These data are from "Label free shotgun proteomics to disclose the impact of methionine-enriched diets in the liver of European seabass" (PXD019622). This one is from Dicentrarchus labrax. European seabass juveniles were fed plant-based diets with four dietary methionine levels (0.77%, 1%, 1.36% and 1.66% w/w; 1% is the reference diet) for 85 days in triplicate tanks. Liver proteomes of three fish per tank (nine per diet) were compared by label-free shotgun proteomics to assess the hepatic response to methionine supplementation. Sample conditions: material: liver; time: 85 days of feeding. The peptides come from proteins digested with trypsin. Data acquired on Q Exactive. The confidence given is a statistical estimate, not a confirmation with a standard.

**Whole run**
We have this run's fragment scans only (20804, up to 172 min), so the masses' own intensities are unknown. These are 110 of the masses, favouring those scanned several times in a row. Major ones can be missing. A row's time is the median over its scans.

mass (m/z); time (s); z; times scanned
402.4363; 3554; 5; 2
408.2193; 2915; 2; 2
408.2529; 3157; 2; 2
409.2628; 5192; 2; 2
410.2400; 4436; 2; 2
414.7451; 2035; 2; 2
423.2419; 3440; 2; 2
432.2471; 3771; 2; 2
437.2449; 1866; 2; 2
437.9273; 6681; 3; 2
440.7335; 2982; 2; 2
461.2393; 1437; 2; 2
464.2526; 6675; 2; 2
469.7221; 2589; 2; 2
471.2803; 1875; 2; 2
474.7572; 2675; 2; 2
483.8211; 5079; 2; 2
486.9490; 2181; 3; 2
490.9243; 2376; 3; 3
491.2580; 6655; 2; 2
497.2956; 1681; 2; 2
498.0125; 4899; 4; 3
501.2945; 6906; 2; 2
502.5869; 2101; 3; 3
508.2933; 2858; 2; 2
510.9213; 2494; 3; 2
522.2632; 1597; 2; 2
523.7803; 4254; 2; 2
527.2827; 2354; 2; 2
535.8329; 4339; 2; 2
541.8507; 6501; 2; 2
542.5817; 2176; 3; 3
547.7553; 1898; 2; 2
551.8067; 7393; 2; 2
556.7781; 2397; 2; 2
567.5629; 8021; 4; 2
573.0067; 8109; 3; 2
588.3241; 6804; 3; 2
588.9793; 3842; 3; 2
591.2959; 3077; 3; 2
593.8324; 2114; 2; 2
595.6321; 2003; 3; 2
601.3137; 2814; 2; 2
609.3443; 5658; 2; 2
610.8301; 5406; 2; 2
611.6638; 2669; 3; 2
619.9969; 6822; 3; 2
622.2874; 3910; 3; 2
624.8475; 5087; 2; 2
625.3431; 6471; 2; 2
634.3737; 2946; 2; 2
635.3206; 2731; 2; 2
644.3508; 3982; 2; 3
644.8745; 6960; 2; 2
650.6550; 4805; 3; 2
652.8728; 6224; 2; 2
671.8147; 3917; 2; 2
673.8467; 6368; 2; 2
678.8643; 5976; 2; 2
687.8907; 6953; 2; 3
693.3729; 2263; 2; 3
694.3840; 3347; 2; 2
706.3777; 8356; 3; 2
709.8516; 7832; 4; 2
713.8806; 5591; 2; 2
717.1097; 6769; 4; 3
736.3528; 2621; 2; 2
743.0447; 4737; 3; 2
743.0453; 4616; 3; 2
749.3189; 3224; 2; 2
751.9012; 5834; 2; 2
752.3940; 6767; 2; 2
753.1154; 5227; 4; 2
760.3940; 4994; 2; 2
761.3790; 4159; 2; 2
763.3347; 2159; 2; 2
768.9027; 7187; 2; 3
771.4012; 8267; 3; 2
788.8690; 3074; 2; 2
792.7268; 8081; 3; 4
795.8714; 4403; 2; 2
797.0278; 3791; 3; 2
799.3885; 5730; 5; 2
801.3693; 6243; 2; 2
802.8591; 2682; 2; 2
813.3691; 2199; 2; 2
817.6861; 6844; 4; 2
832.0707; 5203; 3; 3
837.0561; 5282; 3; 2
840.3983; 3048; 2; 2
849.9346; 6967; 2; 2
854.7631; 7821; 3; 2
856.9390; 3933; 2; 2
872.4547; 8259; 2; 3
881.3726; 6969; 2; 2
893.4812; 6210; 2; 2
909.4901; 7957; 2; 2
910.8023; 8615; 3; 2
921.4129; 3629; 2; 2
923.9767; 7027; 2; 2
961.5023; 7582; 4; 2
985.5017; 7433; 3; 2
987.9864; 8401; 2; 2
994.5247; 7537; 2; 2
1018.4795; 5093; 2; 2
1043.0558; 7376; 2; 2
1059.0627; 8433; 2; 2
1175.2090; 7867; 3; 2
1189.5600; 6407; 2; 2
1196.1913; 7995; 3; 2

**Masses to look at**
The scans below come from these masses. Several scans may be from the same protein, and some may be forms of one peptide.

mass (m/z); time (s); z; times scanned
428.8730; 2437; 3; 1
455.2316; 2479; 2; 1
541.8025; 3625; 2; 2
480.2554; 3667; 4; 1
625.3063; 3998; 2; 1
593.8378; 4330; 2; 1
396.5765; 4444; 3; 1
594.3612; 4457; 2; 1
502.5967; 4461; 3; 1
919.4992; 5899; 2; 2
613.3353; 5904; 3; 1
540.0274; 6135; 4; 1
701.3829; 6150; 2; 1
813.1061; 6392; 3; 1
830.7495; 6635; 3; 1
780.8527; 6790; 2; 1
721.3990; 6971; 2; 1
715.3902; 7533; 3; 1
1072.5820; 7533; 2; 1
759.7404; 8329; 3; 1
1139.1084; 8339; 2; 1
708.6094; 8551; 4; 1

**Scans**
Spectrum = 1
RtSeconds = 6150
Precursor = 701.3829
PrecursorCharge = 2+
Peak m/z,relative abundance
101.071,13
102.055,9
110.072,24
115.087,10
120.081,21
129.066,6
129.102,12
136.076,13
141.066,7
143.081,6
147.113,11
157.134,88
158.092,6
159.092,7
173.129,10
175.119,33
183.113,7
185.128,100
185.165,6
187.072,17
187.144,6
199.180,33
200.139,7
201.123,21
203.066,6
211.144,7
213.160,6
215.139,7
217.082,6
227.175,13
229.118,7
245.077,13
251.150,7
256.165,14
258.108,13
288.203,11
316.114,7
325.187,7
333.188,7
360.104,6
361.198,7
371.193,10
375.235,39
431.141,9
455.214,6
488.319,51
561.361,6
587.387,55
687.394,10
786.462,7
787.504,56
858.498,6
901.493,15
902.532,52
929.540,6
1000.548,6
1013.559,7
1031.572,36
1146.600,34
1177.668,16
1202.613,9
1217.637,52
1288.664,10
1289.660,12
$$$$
Rank 1: LAADEDSLVLSLR, confident
Peak labels:
- 175.12: y1
- 288.20: y2
- 375.24: y3
- 488.32: y4
- 587.39: y5
- 787.50: y7
- 902.53: y8
- 1031.57: y9
- 1146.60: y10
- 1217.64: y11
- 1288.66: y12
- 185.13: b2
- 256.17: b3
- 371.19: b4
- 158.09: y1-NH3
- 1013.56: y9-H2O
- 157.13: a2
- 115.09: int(AA-CO)
- 143.08: int(AA)
- 173.13: int(SL-CO)
- 183.11: int(SL-H2O)
- 185.17: int(LV-CO)
- 187.07: int(AD)
- 201.12: int(SL)
- 203.07: int(DS)
- 213.16: int(LV)
- 217.08: int(DE-CO)
- 245.08: int(DE)
- 258.11: int(AAD)
- 316.11: int(ADE)
- 360.10: int(DED)
- 431.14: int(ADED)
- 102.06: imm E
- 1289.66: y12 13C

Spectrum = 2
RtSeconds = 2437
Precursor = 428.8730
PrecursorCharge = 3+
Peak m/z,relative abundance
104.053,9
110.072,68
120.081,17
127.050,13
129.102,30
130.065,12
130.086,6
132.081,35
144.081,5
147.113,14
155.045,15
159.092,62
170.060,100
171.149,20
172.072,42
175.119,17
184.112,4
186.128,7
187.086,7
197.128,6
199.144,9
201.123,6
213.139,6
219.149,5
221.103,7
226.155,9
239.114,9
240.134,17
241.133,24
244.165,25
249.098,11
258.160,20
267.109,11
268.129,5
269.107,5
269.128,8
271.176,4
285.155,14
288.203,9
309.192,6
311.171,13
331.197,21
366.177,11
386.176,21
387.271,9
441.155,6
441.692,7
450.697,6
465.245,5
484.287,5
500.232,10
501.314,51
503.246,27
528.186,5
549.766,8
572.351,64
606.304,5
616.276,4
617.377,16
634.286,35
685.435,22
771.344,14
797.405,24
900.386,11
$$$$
Rank 1: WVVEHMGDSPK, confident
Peak labels:
- 147.11: y1
- 244.17: y2
- 331.20: y3
- 503.25: y5
- 634.29: y6
- 771.34: y7
- 386.18: y7 2+
- 900.39: y8
- 450.70: y8 2+
- 500.23: y9 2+
- 549.77: y10 2+
- 129.10: y1-H2O
- 130.09: y1-NH3
- 226.16: y2-H2O
- 616.28: y6-H2O
- 441.69: y8-H2O 2+
- 258.16: a2
- 366.18: int(VEH)
- 441.16: int(HMGD)
- 465.25: int(VVEH)
- 104.05: imm M
- 110.07: imm H
- 159.09: imm W

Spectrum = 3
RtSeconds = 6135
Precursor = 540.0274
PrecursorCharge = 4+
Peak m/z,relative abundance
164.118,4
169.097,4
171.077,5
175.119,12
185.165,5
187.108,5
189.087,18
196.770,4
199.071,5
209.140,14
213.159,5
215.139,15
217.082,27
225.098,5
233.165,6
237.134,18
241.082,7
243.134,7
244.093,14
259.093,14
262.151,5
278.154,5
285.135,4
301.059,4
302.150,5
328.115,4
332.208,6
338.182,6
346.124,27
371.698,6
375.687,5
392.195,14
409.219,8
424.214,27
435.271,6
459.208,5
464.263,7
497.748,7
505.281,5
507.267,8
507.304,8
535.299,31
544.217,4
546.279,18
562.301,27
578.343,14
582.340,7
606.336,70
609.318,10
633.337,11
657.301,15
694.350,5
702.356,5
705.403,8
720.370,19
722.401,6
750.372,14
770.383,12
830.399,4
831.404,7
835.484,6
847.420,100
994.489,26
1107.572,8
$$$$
Rank 1: HVLGGAAVSEEIFPGFHFSR, confident
Peak labels:
- 175.12: y1
- 262.15: y2
- 409.22: y3
- 546.28: y4
- 750.37: y6
- 375.69: y6 2+
- 847.42: y7
- 424.21: y7 2+
- 994.49: y8
- 497.75: y8 2+
- 1107.57: y9
- 237.13: b2
- 464.26: b5
- 535.30: b6
- 606.34: b7
- 705.40: b8
- 392.20: y3-NH3
- 830.40: y7-NH3
- 332.21: b3-H2O
- 209.14: a2
- 507.30: a6
- 578.34: a7
- 169.10: int(VS-H2O)
- 185.17: int(VL-CO)
- 187.11: int(VS)
- 189.09: int(SE-CO)
- 199.07: int(SE-H2O)
- 213.16: int(VL)
- 215.14: int(EI-CO)
- 217.08: int(SE)
- 241.08: int(EE-H2O)
- 243.13: int(EI)
- 259.09: int(EE)
- 285.14: int(FH)
- 302.15: int(FPG)
- 328.12: int(SEE-H2O)
- 346.12: int(SEE)
- 459.21: int(SEEI)

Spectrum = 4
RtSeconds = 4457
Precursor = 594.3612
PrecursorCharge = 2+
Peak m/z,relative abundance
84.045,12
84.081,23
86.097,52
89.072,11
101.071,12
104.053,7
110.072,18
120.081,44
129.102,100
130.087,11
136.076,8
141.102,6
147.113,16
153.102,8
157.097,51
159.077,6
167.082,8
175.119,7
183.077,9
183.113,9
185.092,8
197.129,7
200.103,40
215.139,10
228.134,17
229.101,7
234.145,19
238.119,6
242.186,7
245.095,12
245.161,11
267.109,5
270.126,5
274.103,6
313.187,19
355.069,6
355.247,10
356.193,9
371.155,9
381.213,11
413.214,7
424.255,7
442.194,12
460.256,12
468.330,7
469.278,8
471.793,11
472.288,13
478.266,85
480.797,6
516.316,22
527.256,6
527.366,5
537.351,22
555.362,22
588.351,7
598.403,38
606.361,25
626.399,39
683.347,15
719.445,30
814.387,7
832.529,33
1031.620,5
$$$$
Rank 1: GVAQLLKPFSK, confident
Peak labels:
- 147.11: y1
- 234.15: y2
- 381.21: y3
- 478.27: y4
- 606.36: y5
- 719.45: y6
- 832.53: y7
- 480.80: y8 2+
- 1031.62: y9
- 516.32: y9 2+
- 157.10: b2
- 228.13: b3
- 356.19: b4
- 469.28: b5
- 130.09: y1-NH3
- 460.26: y4-H2O
- 588.35: y5-H2O
- 471.79: y8-H2O 2+
- 472.29: y8-NH3 2+
- 129.10: a2
- 200.10: int(AQ)
- 242.19: int(LK)
- 313.19: int(AQL)
- 84.05: imm Q-NH3
- 84.08: imm K-NH3
- 86.10: imm L/I
- 101.07: imm Q
- 120.08: imm F

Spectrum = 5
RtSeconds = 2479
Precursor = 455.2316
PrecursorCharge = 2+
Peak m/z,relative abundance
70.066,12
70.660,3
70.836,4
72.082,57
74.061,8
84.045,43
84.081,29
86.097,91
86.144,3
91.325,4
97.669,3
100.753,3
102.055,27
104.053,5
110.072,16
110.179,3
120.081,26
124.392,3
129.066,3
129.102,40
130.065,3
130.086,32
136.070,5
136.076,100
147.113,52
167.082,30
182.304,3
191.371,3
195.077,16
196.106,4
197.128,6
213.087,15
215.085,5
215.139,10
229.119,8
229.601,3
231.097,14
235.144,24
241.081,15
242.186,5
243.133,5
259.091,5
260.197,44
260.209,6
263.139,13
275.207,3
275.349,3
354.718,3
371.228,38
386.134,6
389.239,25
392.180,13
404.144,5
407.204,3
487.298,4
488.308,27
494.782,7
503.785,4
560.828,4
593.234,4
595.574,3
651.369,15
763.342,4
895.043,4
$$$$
Rank 1: EEYVELK, confident
Peak labels:
- 147.11: y1
- 260.20: y2
- 389.24: y3
- 488.31: y4
- 651.37: y5
- 259.09: b2
- 129.10: y1-H2O
- 130.09: y1-NH3
- 242.19: y2-H2O
- 371.23: y3-H2O
- 241.08: b2-H2O
- 404.14: b3-H2O
- 102.06: a1
- 231.10: a2
- 215.14: int(EL-CO)
- 229.12: int(VE)
- 235.14: int(YV-CO)
- 243.13: int(EL)
- 263.14: int(YV)
- 392.18: int(EYV)
- 72.08: imm V
- 84.05: imm E-H2O
- 84.08: imm K-NH3
- 86.10: imm L/I
- 136.08: imm Y

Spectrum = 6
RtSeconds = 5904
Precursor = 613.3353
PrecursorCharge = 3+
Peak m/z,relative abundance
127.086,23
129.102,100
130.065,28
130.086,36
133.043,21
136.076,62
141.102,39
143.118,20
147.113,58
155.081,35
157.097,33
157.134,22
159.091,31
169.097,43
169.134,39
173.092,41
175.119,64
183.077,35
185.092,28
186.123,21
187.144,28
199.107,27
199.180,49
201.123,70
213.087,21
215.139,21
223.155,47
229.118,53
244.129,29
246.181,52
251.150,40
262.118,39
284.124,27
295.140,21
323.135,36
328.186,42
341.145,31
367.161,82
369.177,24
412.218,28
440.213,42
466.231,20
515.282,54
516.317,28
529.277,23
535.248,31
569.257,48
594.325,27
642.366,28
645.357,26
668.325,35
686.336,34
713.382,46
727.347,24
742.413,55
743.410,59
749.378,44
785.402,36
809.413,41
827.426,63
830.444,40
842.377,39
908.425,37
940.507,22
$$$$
Rank 1: EATGVEVVLINTPPGDVK, probable
Peak labels:
- 147.11: y1
- 246.18: y2
- 515.28: y5
- 713.38: y7
- 827.43: y8
- 940.51: y9
- 686.34: b7
- 785.40: b8
- 129.10: y1-H2O
- 130.09: y1-NH3
- 594.33: y6-H2O
- 809.41: y8-H2O
- 183.08: b2-H2O
- 284.12: b3-H2O
- 341.15: b4-H2O
- 440.21: b5-H2O
- 569.26: b6-H2O
- 668.33: b7-H2O
- 173.09: a2
- 328.19: int(VEV)
- 367.16: int(PPGD)
- 369.18: int(PGDV)
- 466.23: int(PPGDV)

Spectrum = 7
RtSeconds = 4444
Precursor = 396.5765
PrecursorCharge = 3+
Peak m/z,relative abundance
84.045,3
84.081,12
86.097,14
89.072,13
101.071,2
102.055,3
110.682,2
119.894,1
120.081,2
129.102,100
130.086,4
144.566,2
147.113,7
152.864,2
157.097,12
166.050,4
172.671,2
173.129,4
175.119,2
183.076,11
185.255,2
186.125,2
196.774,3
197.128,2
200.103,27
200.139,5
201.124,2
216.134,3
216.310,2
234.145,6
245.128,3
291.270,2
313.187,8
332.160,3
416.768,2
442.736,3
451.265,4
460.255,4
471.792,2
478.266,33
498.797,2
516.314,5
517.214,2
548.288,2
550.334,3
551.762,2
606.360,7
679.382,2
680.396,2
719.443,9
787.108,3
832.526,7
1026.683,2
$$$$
Same neutral mass as scan 4, in a different charge state and at about the same time. Shared peaks include scan 4's b2, y1, y2, y4, y5, y6, y7 and y9 2+.
Rank 1: GVAQLLKPFSK, confident
Peak labels:
- 147.11: y1
- 234.15: y2
- 478.27: y4
- 606.36: y5
- 719.44: y6
- 832.53: y7
- 416.77: y7 2+
- 516.31: y9 2+
- 157.10: b2
- 130.09: y1-NH3
- 216.13: y2-H2O
- 460.26: y4-H2O
- 471.79: y8-H2O 2+
- 451.27: b5-H2O
- 129.10: a2
- 200.14: a3
- 200.10: int(AQ)
- 245.13: int(PF)
- 313.19: int(AQL)
- 332.16: int(PFS)
- 84.05: imm Q-NH3
- 84.08: imm K-NH3
- 86.10: imm L/I
- 101.07: imm Q
- 120.08: imm F

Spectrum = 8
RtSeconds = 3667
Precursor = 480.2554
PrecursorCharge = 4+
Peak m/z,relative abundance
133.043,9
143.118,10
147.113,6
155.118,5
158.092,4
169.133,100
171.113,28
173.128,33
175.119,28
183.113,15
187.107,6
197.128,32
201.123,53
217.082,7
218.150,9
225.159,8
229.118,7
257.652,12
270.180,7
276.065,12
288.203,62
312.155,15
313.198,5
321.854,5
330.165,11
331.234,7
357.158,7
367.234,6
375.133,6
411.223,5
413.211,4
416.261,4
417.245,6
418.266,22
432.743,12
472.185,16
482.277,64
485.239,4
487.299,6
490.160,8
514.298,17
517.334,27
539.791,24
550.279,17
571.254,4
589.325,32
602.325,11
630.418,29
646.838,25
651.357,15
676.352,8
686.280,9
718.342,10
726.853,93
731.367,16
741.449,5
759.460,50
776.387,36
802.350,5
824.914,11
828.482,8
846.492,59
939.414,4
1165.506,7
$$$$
Rank 1: LGVPVC[Carbamidomethyl]DVDVGRHPELR, confident
Peak labels:
- 175.12: y1
- 288.20: y2
- 417.25: y3
- 514.30: y4
- 257.65: y4 2+
- 651.36: y5
- 432.74: y7 2+
- 482.28: y8 2+
- 321.85: y8 3+
- 539.79: y9 2+
- 589.33: y10 2+
- 646.84: y11 2+
- 726.85: y12 2+
- 776.39: y13 2+
- 824.91: y14 2+
- 550.28: y14 3+
- 171.11: b2
- 270.18: b3
- 367.23: b4
- 158.09: y1-NH3
- 718.34: y12-NH3 2+
- 143.12: a2
- 169.13: int(VP-CO)
- 197.13: int(VP)
- 276.07: int(C[Carbamidomethyl]D)
- 313.20: int(VGR)
- 357.16: int(PVC[Carbamidomethyl])
- 375.13: int(VC[Carbamidomethyl]D)
- 472.19: int(PVC[Carbamidomethyl]D)
- 490.16: int(C[Carbamidomethyl]DVD)
- 571.25: int(PVC[Carbamidomethyl]DV)
- 686.28: int(PVC[Carbamidomethyl]DVD)
- 133.04: imm C(cam)
Apparently also in the isolation window: DLEDALQR [z=2] - b2 229.12, y3 416.26, y4 487.30, y5 602.33, y6 731.37

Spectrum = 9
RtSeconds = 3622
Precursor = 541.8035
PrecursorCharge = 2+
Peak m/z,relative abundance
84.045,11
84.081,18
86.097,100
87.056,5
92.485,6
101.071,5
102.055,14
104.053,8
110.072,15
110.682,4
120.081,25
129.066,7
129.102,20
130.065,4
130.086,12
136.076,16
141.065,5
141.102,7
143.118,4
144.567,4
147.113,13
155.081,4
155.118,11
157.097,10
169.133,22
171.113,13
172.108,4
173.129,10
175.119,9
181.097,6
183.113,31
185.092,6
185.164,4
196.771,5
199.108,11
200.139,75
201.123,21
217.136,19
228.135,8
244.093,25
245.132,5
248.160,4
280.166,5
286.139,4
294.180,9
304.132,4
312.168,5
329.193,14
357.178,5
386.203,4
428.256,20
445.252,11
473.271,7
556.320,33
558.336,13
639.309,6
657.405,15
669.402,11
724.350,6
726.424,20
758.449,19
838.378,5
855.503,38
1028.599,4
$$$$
Rank 1: AGDLGLGAVPGR, confident
Peak labels:
- 175.12: y1
- 329.19: y3
- 428.26: y4
- 556.32: y6
- 669.40: y7
- 726.42: y8
- 129.07: b2
- 244.09: b3
- 357.18: b4
- 312.17: y3-NH3
- 101.07: a2
- 228.14: int(GLG)
- 286.14: int(GDL)
- 86.10: imm L/I

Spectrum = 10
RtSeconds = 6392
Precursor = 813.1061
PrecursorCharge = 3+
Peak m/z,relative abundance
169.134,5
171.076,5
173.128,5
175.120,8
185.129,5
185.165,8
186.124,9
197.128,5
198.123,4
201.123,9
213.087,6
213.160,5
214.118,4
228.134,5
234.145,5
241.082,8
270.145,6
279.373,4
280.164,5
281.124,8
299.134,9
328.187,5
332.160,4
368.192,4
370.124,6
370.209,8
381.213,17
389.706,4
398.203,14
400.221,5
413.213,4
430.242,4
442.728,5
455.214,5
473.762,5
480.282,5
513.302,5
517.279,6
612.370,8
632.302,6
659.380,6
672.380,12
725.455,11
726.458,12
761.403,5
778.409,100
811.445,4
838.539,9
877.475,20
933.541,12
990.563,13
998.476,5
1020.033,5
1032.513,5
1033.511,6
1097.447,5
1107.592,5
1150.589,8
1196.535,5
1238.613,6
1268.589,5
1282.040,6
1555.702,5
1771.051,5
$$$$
Rank 1: LVGKDVILSSSTSC[Carbamidomethyl]LVPSNVFSK, confident
Peak labels:
- 234.15: y2
- 381.21: y3
- 480.28: y4
- 778.41: y7
- 389.71: y7 2+
- 877.48: y8
- 990.56: y9
- 1150.59: y10
- 213.16: b2
- 513.30: b5
- 612.37: b6
- 725.46: b7
- 838.54: b8
- 430.24: y8-H2O 2+
- 1020.03: b20-H2O 2+
- 185.17: a2
- 169.13: int(VP-CO)
- 173.13: int(LS-CO)
- 186.12: int(GK)
- 197.13: int(VP)
- 201.12: int(LS)
- 214.12: int(NV)
- 281.12: int(PSN-H2O)
- 299.13: int(PSN)
- 328.19: int(DVI)
- 398.20: int(VPSN)
- 400.22: int(VGKD)
- 632.30: int(PSNVFS)

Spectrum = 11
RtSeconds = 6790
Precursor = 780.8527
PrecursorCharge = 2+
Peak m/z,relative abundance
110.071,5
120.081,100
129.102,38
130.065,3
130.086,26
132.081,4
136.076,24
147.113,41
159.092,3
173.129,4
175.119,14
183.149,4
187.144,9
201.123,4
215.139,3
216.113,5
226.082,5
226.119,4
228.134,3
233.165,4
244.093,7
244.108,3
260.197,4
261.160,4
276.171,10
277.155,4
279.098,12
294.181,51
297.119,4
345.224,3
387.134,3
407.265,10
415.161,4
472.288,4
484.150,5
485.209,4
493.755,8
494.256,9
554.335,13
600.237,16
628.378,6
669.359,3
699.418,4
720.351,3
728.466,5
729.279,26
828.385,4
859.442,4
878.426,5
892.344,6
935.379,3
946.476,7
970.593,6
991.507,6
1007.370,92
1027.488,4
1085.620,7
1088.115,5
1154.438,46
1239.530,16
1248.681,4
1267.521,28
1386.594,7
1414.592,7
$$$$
Rank 1: [Acetyl]-GNRDDEYDFLFK, confident
Peak labels:
- 147.11: y1
- 294.18: y2
- 407.27: y3
- 554.34: y4
- 669.36: y5
- 485.21: b4
- 600.24: b5
- 729.28: b6
- 892.34: b7
- 1007.37: b8
- 1154.44: b9
- 1267.52: b10
- 1414.59: b11
- 129.10: y1-H2O
- 130.09: y1-NH3
- 276.17: y2-H2O
- 277.16: y2-NH3
- 1239.53: a10
- 1386.59: a11
- 233.17: int(FL-CO)
- 261.16: int(FL)
- 279.10: int(YD)
- 120.08: imm F
- 136.08: imm Y

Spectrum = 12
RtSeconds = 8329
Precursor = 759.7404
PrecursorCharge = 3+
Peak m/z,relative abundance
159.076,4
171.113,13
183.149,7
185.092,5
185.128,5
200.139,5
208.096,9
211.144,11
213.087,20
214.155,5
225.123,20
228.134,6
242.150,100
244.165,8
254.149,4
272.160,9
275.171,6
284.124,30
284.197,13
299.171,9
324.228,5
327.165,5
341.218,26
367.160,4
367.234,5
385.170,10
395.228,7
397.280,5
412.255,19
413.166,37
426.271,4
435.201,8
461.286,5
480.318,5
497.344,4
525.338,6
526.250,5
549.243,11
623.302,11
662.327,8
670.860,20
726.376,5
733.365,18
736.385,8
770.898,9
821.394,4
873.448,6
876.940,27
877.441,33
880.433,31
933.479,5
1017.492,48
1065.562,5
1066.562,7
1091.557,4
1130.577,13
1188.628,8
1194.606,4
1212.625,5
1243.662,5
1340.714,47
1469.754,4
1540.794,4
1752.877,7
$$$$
Rank 1: LQVALPDAEPLIHFALNC[Carbamidomethyl]GAK, confident
Peak labels:
- 275.17: y3
- 435.20: y4
- 549.24: y5
- 662.33: y6
- 733.37: y7
- 880.43: y8
- 1017.49: y9
- 1130.58: y10
- 1243.66: y11
- 1340.71: y12
- 670.86: y12 2+
- 1469.75: y13
- 1540.79: y14
- 770.90: y14 2+
- 1752.88: y16
- 876.94: y16 2+
- 933.48: y17 2+
- 242.15: b2
- 341.22: b3
- 412.26: b4
- 525.34: b5
- 200.14: y2-H2O
- 726.38: y13-H2O 2+
- 225.12: b2-NH3
- 395.23: b4-NH3
- 214.16: a2
- 497.34: a5
- 171.11: int(VA)
- 183.15: int(LP-CO)
- 185.09: int(PD-CO)
- 185.13: int(AL)
- 211.14: int(LP)
- 213.09: int(PD)
- 228.13: int(QV)
- 284.12: int(PDA)
- 284.20: int(VAL)
- 299.17: int(QVA)
- 324.23: int(PLI)
- 413.17: int(PDAE)
- 461.29: int(PLIH)
- 623.30: int(PDAEPL)
- 877.44: y16 2+ 13C

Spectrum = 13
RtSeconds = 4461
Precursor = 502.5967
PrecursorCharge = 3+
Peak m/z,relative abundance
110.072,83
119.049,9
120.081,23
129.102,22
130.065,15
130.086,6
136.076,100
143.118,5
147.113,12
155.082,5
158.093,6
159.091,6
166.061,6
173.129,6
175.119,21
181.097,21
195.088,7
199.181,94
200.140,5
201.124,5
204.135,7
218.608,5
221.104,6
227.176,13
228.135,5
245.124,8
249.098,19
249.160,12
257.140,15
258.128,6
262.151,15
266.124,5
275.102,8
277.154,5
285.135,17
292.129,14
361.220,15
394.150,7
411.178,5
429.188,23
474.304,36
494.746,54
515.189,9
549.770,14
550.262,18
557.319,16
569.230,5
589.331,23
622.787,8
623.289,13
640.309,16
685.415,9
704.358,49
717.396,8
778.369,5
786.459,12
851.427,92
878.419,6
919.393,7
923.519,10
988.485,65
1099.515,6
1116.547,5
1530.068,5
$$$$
Rank 1: IIYQHFDDLVSR, confident
Peak labels:
- 175.12: y1
- 262.15: y2
- 361.22: y3
- 474.30: y4
- 589.33: y5
- 704.36: y6
- 851.43: y7
- 988.49: y8
- 494.75: y8 2+
- 1116.55: y9
- 640.31: y10 2+
- 227.18: b2
- 158.09: y1-NH3
- 245.12: y2-NH3
- 1099.52: y9-NH3
- 549.77: y9-H2O 2+
- 550.26: y9-NH3 2+
- 199.18: a2
- 249.16: int(IY-CO)
- 257.14: int(HF-CO)
- 266.12: int(QH)
- 277.15: int(IY)
- 285.14: int(HF)
- 292.13: int(YQ)
- 429.19: int(YQH)
- 515.19: int(HFDD)
- 110.07: imm H
- 120.08: imm F
- 136.08: imm Y

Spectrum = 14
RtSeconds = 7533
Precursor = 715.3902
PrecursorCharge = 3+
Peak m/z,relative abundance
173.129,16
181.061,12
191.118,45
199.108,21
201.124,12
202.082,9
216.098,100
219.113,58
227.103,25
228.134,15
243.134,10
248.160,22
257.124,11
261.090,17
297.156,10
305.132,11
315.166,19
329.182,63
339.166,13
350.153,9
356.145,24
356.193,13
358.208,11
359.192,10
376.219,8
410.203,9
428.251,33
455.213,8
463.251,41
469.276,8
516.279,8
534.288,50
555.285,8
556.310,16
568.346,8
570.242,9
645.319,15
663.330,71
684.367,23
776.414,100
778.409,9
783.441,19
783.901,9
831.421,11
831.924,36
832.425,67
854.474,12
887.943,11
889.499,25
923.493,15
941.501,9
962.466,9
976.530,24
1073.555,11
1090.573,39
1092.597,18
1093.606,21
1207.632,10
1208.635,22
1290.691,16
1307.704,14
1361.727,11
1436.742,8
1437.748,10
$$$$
Rank 1: SQLVQQVASINSLLEASQTK, confident
Peak labels:
- 248.16: y2
- 376.22: y3
- 463.25: y4
- 534.29: y5
- 663.33: y6
- 776.41: y7
- 889.50: y8
- 976.53: y9
- 1090.57: y10
- 1290.69: y12
- 1361.73: y13
- 216.10: b2
- 329.18: b3
- 428.25: b4
- 556.31: b5
- 684.37: b6
- 783.44: b7
- 854.47: b8
- 941.50: b9
- 358.21: y3-H2O
- 359.19: y3-NH3
- 516.28: y5-H2O
- 645.32: y6-H2O
- 1073.56: y10-NH3
- 923.49: b9-H2O
- 173.13: int(SI-CO)
- 201.12: int(SI)
- 202.08: int(NS)
- 228.13: int(VQ)
- 243.13: int(LE)
- 257.12: int(QQ)
- 297.16: int(SIN-H2O)
- 315.17: int(SIN)
- 356.19: int(VQQ)
- 469.28: int(QLVQ)

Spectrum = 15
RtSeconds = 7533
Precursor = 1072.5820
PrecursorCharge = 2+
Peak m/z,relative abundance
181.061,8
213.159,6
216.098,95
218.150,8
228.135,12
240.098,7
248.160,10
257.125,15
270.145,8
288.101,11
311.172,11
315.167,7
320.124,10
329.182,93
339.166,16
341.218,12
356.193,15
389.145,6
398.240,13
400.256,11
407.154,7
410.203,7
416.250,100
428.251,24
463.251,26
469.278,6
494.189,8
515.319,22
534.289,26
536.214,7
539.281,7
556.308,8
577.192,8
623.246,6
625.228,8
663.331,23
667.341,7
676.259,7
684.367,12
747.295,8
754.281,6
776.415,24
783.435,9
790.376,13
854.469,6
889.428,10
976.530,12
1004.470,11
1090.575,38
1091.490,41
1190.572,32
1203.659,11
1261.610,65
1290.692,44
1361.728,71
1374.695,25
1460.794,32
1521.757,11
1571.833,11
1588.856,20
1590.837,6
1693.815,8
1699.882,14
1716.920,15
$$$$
The same neutral mass as scan 14, at another charge and at about the same time. Shared peaks include that scan's y4, y5, y6, y7, y9, y10, y12 and y13.
Rank 1: SQLVQQVASINSLLEASQTK, confident
Peak labels:
- 248.16: y2
- 463.25: y4
- 534.29: y5
- 663.33: y6
- 776.42: y7
- 976.53: y9
- 1090.58: y10
- 1203.66: y11
- 1290.69: y12
- 1361.73: y13
- 1460.79: y14
- 1588.86: y15
- 1716.92: y16
- 216.10: b2
- 329.18: b3
- 428.25: b4
- 556.31: b5
- 684.37: b6
- 783.44: b7
- 854.47: b8
- 1571.83: y15-NH3
- 1699.88: y16-NH3
- 311.17: b3-H2O
- 539.28: b5-NH3
- 667.34: b6-NH3
- 400.26: a4
- 213.16: int(LV)
- 228.14: int(VQ)
- 257.13: int(QQ)
- 315.17: int(SIN)
- 341.22: int(QLV)
- 356.19: int(VQQ)
- 469.28: int(QLVQ)
Apparently also in the isolation window: MSSFGDFIAVSDVC[Carbamidomethyl]DVPTAK [z=2] - y2 218.15, y4 416.25, y5 515.32, b6 625.23, y7 790.38, y9 1004.47, y11 1190.57, y12 1261.61, y13 1374.70, y14 1521.76, y16 1693.82

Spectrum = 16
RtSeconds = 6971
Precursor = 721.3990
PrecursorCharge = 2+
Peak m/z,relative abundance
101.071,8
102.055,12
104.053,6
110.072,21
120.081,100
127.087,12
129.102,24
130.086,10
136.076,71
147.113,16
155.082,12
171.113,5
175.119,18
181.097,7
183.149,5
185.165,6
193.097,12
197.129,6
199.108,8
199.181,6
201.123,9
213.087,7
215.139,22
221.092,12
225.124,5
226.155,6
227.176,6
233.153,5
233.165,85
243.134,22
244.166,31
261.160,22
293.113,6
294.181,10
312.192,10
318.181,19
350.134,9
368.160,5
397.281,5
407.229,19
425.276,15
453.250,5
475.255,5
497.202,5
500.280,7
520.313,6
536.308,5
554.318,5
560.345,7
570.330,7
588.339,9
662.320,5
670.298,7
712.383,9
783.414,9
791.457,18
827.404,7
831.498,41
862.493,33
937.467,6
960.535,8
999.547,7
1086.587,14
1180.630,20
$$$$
Rank 1: ELLSHAGFWLLR, probable
Peak labels:
- 175.12: y1
- 791.46: y6
- 862.49: y7
- 999.55: y8
- 500.28: y8 2+
- 1086.59: y9
- 243.13: b2
- 225.12: b2-H2O
- 102.06: a1
- 215.14: a2
- 110.07: imm H
- 120.08: imm F
Apparently also in the isolation window: LFGYEPTILYPK [z=2] - y1 147.11, y2 244.17, b2 261.16, b3 318.18, y3 407.23, y4 520.31, y7 831.50, y8 960.54, y10 1180.63

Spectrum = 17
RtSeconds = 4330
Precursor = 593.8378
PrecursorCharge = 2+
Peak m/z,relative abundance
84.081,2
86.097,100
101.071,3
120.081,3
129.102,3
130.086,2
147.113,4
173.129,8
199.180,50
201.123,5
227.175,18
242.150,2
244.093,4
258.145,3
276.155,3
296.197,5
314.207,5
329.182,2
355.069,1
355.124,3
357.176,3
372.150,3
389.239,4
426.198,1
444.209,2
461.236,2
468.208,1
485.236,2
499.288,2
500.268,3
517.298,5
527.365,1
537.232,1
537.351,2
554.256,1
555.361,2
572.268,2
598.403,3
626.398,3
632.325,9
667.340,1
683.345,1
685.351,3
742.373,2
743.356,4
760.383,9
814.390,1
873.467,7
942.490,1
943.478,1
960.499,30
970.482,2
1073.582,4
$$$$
Rank 1: ILSLQDQLEK, confident
Peak labels:
- 147.11: y1
- 276.16: y2
- 389.24: y3
- 517.30: y4
- 632.33: y5
- 760.38: y6
- 873.47: y7
- 960.50: y8
- 1073.58: y9
- 227.18: b2
- 314.21: b3
- 129.10: y1-H2O
- 130.09: y1-NH3
- 258.15: y2-H2O
- 499.29: y4-H2O
- 500.27: y4-NH3
- 742.37: y6-H2O
- 743.36: y6-NH3
- 942.49: y8-H2O
- 943.48: y8-NH3
- 296.20: b3-H2O
- 199.18: a2
- 173.13: int(LS-CO)
- 201.12: int(LS)
- 242.15: int(LQ)
- 244.09: int(QD)
- 329.18: int(SLQ)
- 357.18: int(LQD)
- 372.15: int(QDQ)
- 444.21: int(SLQD)
- 485.24: int(LQDQ)
- 84.08: imm K-NH3
- 86.10: imm L/I
- 101.07: imm Q
Apparently also in the isolation window: RVVISAPSADAPM[Oxidation]FVMGVNHEK [z=4] - b5 555.36, b6 626.40, y6 683.35, y7 814.39

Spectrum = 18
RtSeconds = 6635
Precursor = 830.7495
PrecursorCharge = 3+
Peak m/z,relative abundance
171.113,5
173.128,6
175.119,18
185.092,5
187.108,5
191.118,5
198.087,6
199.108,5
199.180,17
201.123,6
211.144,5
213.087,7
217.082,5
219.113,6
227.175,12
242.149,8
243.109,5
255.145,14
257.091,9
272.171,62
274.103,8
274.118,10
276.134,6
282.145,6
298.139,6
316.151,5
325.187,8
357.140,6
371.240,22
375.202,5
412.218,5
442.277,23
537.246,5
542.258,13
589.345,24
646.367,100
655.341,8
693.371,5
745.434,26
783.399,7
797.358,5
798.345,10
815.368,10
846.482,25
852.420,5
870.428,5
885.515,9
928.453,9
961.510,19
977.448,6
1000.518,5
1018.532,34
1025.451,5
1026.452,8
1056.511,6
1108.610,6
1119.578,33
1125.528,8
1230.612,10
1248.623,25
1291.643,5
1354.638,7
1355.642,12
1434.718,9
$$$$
Rank 1: WSPTTNQIQSVETGDTVGFAVPR, confident
Peak labels:
- 175.12: y1
- 272.17: y2
- 371.24: y3
- 442.28: y4
- 589.35: y5
- 646.37: y6
- 745.43: y7
- 846.48: y8
- 961.51: y9
- 1018.53: y10
- 1119.58: y11
- 1248.62: y12
- 1434.72: y14
- 274.12: b2
- 815.37: b7
- 928.45: b8
- 1056.51: b9
- 255.15: y2-NH3
- 1000.52: y10-H2O
- 1230.61: y12-H2O
- 797.36: b7-H2O
- 798.35: b7-NH3
- 1125.53: b10-H2O
- 1354.64: b12-NH3
- 171.11: int(AV)
- 173.13: int(TV-CO)
- 185.09: int(SP)
- 187.11: int(SV)
- 191.12: int(FA-CO)
- 199.11: int(PT)
- 201.12: int(TV)
- 217.08: int(DT)
- 219.11: int(FA)
- 242.15: int(QI)
- 243.11: int(NQ)
- 274.10: int(TGD)
- 276.13: int(GFA)
- 298.14: int(SVE-H2O)
- 316.15: int(SVE)
- 375.20: int(VGFA)
- 542.26: int(PTTNQ)
- 655.34: int(PTTNQI)

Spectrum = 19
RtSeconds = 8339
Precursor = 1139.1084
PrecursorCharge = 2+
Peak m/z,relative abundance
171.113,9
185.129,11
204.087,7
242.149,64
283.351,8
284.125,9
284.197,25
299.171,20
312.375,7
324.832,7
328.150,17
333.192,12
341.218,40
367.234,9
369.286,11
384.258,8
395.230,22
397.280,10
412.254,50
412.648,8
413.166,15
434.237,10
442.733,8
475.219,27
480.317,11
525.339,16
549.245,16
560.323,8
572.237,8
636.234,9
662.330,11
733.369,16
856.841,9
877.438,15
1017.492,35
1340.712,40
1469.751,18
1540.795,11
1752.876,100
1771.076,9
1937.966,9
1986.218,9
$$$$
Same neutral mass as scan 12, at another charge and at about the same time. Shared peaks include scan 12's y5, y6, y7, y9, y12, y13, y14 and y16.
Rank 1: LQVALPDAEPLIHFALNC[Carbamidomethyl]GAK, confident
Peak labels:
- 549.25: y5
- 662.33: y6
- 733.37: y7
- 1017.49: y9
- 1340.71: y12
- 1469.75: y13
- 1540.80: y14
- 1752.88: y16
- 242.15: b2
- 341.22: b3
- 412.25: b4
- 525.34: b5
- 395.23: b4-NH3
- 384.26: a4
- 171.11: int(VA)
- 185.13: int(AL)
- 284.13: int(PDA)
- 284.20: int(VAL)
- 299.17: int(QVA)
- 413.17: int(PDAE)

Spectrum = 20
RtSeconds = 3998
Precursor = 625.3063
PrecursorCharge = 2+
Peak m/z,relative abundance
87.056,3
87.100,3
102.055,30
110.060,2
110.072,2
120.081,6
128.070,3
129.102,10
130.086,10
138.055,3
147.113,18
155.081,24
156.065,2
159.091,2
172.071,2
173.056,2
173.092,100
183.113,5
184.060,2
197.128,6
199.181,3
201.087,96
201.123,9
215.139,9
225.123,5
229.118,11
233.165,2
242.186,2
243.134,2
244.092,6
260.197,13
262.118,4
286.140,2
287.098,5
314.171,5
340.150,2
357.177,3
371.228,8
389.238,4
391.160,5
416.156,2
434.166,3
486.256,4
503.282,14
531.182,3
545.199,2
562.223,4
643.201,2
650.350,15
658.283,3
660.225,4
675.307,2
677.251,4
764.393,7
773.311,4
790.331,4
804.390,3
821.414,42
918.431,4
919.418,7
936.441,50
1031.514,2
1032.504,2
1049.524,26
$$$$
Rank 1: AELDGNFNELK, confident
Peak labels:
- 147.11: y1
- 260.20: y2
- 389.24: y3
- 503.28: y4
- 650.35: y5
- 764.39: y6
- 821.41: y7
- 936.44: y8
- 1049.52: y9
- 201.09: b2
- 314.17: b3
- 129.10: y1-H2O
- 130.09: y1-NH3
- 242.19: y2-H2O
- 371.23: y3-H2O
- 486.26: y4-NH3
- 804.39: y7-NH3
- 918.43: y8-H2O
- 919.42: y8-NH3
- 1031.51: y9-H2O
- 1032.50: y9-NH3
- 173.09: a2
- 172.07: int(GN)
- 173.06: int(DG)
- 201.12: int(LD-CO)
- 215.14: int(EL-CO)
- 225.12: int(EL-H2O)
- 229.12: int(LD)
- 243.13: int(EL)
- 244.09: int(NE)
- 262.12: int(NF)
- 286.14: int(LDG)
- 287.10: int(DGN)
- 357.18: int(NEL)
- 391.16: int(FNE)
- 434.17: int(DGNF)
- 87.06: imm N
- 102.06: imm E
- 120.08: imm F

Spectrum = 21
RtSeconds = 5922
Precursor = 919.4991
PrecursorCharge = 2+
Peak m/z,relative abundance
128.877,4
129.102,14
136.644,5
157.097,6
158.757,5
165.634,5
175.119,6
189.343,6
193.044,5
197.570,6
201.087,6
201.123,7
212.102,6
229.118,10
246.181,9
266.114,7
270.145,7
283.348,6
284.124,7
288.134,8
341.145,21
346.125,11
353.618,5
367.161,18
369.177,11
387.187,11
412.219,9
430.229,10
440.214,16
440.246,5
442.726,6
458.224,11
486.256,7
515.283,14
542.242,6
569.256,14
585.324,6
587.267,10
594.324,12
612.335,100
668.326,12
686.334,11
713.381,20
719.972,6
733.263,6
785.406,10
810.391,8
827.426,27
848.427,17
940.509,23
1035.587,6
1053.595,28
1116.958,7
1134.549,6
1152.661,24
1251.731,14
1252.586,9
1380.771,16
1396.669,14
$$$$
The same neutral mass as scan 6, in a different charge state and at about the same time. The peaks in common include that scan's b7, b8, y2, y5, y7, y8 and y9.
Rank 1: EATGVEVVLINTPPGDVK, confident
Peak labels:
- 246.18: y2
- 515.28: y5
- 612.34: y6
- 713.38: y7
- 827.43: y8
- 940.51: y9
- 1053.60: y10
- 1152.66: y11
- 1251.73: y12
- 1380.77: y13
- 201.09: b2
- 458.22: b5
- 587.27: b6
- 686.33: b7
- 785.41: b8
- 129.10: y1-H2O
- 594.32: y6-H2O
- 810.39: y8-NH3
- 1035.59: y10-H2O
- 284.12: b3-H2O
- 341.15: b4-H2O
- 440.21: b5-H2O
- 569.26: b6-H2O
- 668.33: b7-H2O
- 430.23: a5
- 157.10: int(GV)
- 201.12: int(VE-CO)
- 229.12: int(VE)
- 367.16: int(PPGD)
- 369.18: int(PGDV)
- 387.19: int(TGVE)

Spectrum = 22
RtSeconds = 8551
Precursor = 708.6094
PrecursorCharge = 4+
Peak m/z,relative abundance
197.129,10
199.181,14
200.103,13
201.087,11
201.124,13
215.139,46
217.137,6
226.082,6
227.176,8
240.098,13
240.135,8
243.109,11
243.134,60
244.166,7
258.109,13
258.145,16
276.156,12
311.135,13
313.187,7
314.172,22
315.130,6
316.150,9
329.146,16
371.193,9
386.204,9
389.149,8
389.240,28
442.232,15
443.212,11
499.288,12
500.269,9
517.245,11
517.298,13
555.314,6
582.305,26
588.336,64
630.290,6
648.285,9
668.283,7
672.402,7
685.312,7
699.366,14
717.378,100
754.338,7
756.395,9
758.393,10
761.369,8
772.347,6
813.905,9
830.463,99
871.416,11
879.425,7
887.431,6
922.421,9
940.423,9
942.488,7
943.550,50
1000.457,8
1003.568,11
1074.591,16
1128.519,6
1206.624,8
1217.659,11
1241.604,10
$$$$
Rank 1: LEAENQSVEQLKEQMMLLEAQLEK, confident
Peak labels:
- 276.16: y2
- 389.24: y3
- 517.30: y4
- 588.34: y5
- 717.38: y6
- 830.46: y7
- 943.55: y8
- 1074.59: y9
- 243.13: b2
- 314.17: b3
- 443.21: b4
- 685.31: b6
- 772.35: b7
- 871.42: b8
- 1000.46: b9
- 1128.52: b10
- 1241.60: b11
- 813.91: b14 2+
- 879.43: b15 2+
- 258.15: y2-H2O
- 499.29: y4-H2O
- 500.27: y4-NH3
- 699.37: y6-H2O
- 668.28: b6-NH3
- 754.34: b7-H2O
- 215.14: a2
- 199.18: int(LL-CO)
- 200.10: int(AQ)
- 201.09: int(EA)
- 227.18: int(LL)
- 240.10: int(EQ-H2O)
- 243.11: int(NQ)
- 258.11: int(EQ)
- 311.14: int(EAQ-H2O)
- 313.19: int(AQL)
- 315.13: int(AEN)
- 316.15: int(SVE)
- 329.15: int(EAQ)
- 371.19: int(EQL)
- 386.20: int(KEQ)
- 389.15: int(EQM)
- 442.23: int(LEAQ)
- 517.25: int(KEQM)

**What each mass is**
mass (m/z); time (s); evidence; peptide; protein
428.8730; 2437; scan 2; WVVEHMGDSPK; DEP domain-containing protein (A0A8C4DD34)
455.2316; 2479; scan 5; EEYVELK; Ribosome binding protein 1a (A0A8C4D7X6)
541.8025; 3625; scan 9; AGDLGLGAVPGR; hyi
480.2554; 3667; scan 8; LGVPVC[Carbamidomethyl]DVDVGRHPELR; DEP domain-containing protein (A0A8C4DD34)
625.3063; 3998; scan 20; AELDGNFNELK; UDP-glucuronosyltransferase (A0A8C4HYC9)
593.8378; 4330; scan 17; ILSLQDQLEK; Ribosome binding protein 1a (A0A8C4D7X6)
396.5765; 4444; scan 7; GVAQLLKPFSK; DEP domain-containing protein (A0A8C4DD34)
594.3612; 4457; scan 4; GVAQLLKPFSK; DEP domain-containing protein (A0A8C4DD34)
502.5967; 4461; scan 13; IIYQHFDDLVSR; UDP-glucuronosyltransferase (A0A8C4HYC9)
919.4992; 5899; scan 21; EATGVEVVLINTPPGDVK; hyi
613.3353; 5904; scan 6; EATGVEVVLINTPPGDVK; hyi
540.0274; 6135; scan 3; HVLGGAAVSEEIFPGFHFSR; pyroxd2
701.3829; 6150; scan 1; LAADEDSLVLSLR; lss
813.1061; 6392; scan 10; LVGKDVILSSSTSC[Carbamidomethyl]LVPSNVFSK; cryl1
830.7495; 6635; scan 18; WSPTTNQIQSVETGDTVGFAVPR; rgn
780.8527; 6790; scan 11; [Acetyl]-GNRDDEYDFLFK; a variant or close relative of small monomeric GTPase (A0A8P4G7P1)
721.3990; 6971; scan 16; ELLSHAGFWLLR; UDP-glucuronosyltransferase (A0A8C4HYC9)
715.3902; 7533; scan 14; SQLVQQVASINSLLEASQTK; Ribosome binding protein 1a (A0A8C4D7X6)
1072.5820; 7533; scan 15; SQLVQQVASINSLLEASQTK; Ribosome binding protein 1a (A0A8C4D7X6)
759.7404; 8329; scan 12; LQVALPDAEPLIHFALNC[Carbamidomethyl]GAK; DEP domain-containing protein (A0A8C4DD34)
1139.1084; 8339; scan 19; LQVALPDAEPLIHFALNC[Carbamidomethyl]GAK; DEP domain-containing protein (A0A8C4DD34)
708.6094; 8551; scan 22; LEAENQSVEQLKEQMMLLEAQLEK; Ribosome binding protein 1a (A0A8C4D7X6)

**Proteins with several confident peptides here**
- Scans 2, 4, 7, 8, 12 and 19: 4 peptides of DEP domain-containing protein (zgc:152951, A0A8C4DD34). These scans cover residues 33-49, 357-367, 372-392 and 455-465 of its 493 residues.
- Scans 5, 14, 15, 17 and 22: 4 peptides of Ribosome binding protein 1a (A0A8C4D7X6). These scans cover residues 494-503, 665-684, 938-961 and 1108-1114 of its 1119 residues.
- Scans 6, 9 and 21: 2 peptides of Putative hydroxypyruvate isomerase (hyi, A0A8P4GHF6). These scans cover residues 53-82 of its 271 residues.
- Scans 13, 16 and 20: 3 peptides of UDP-glucuronosyltransferase (LOC127365858, A0A8C4HYC9). These scans cover residues 85-95, 224-235 and 245-256 of its 528 residues.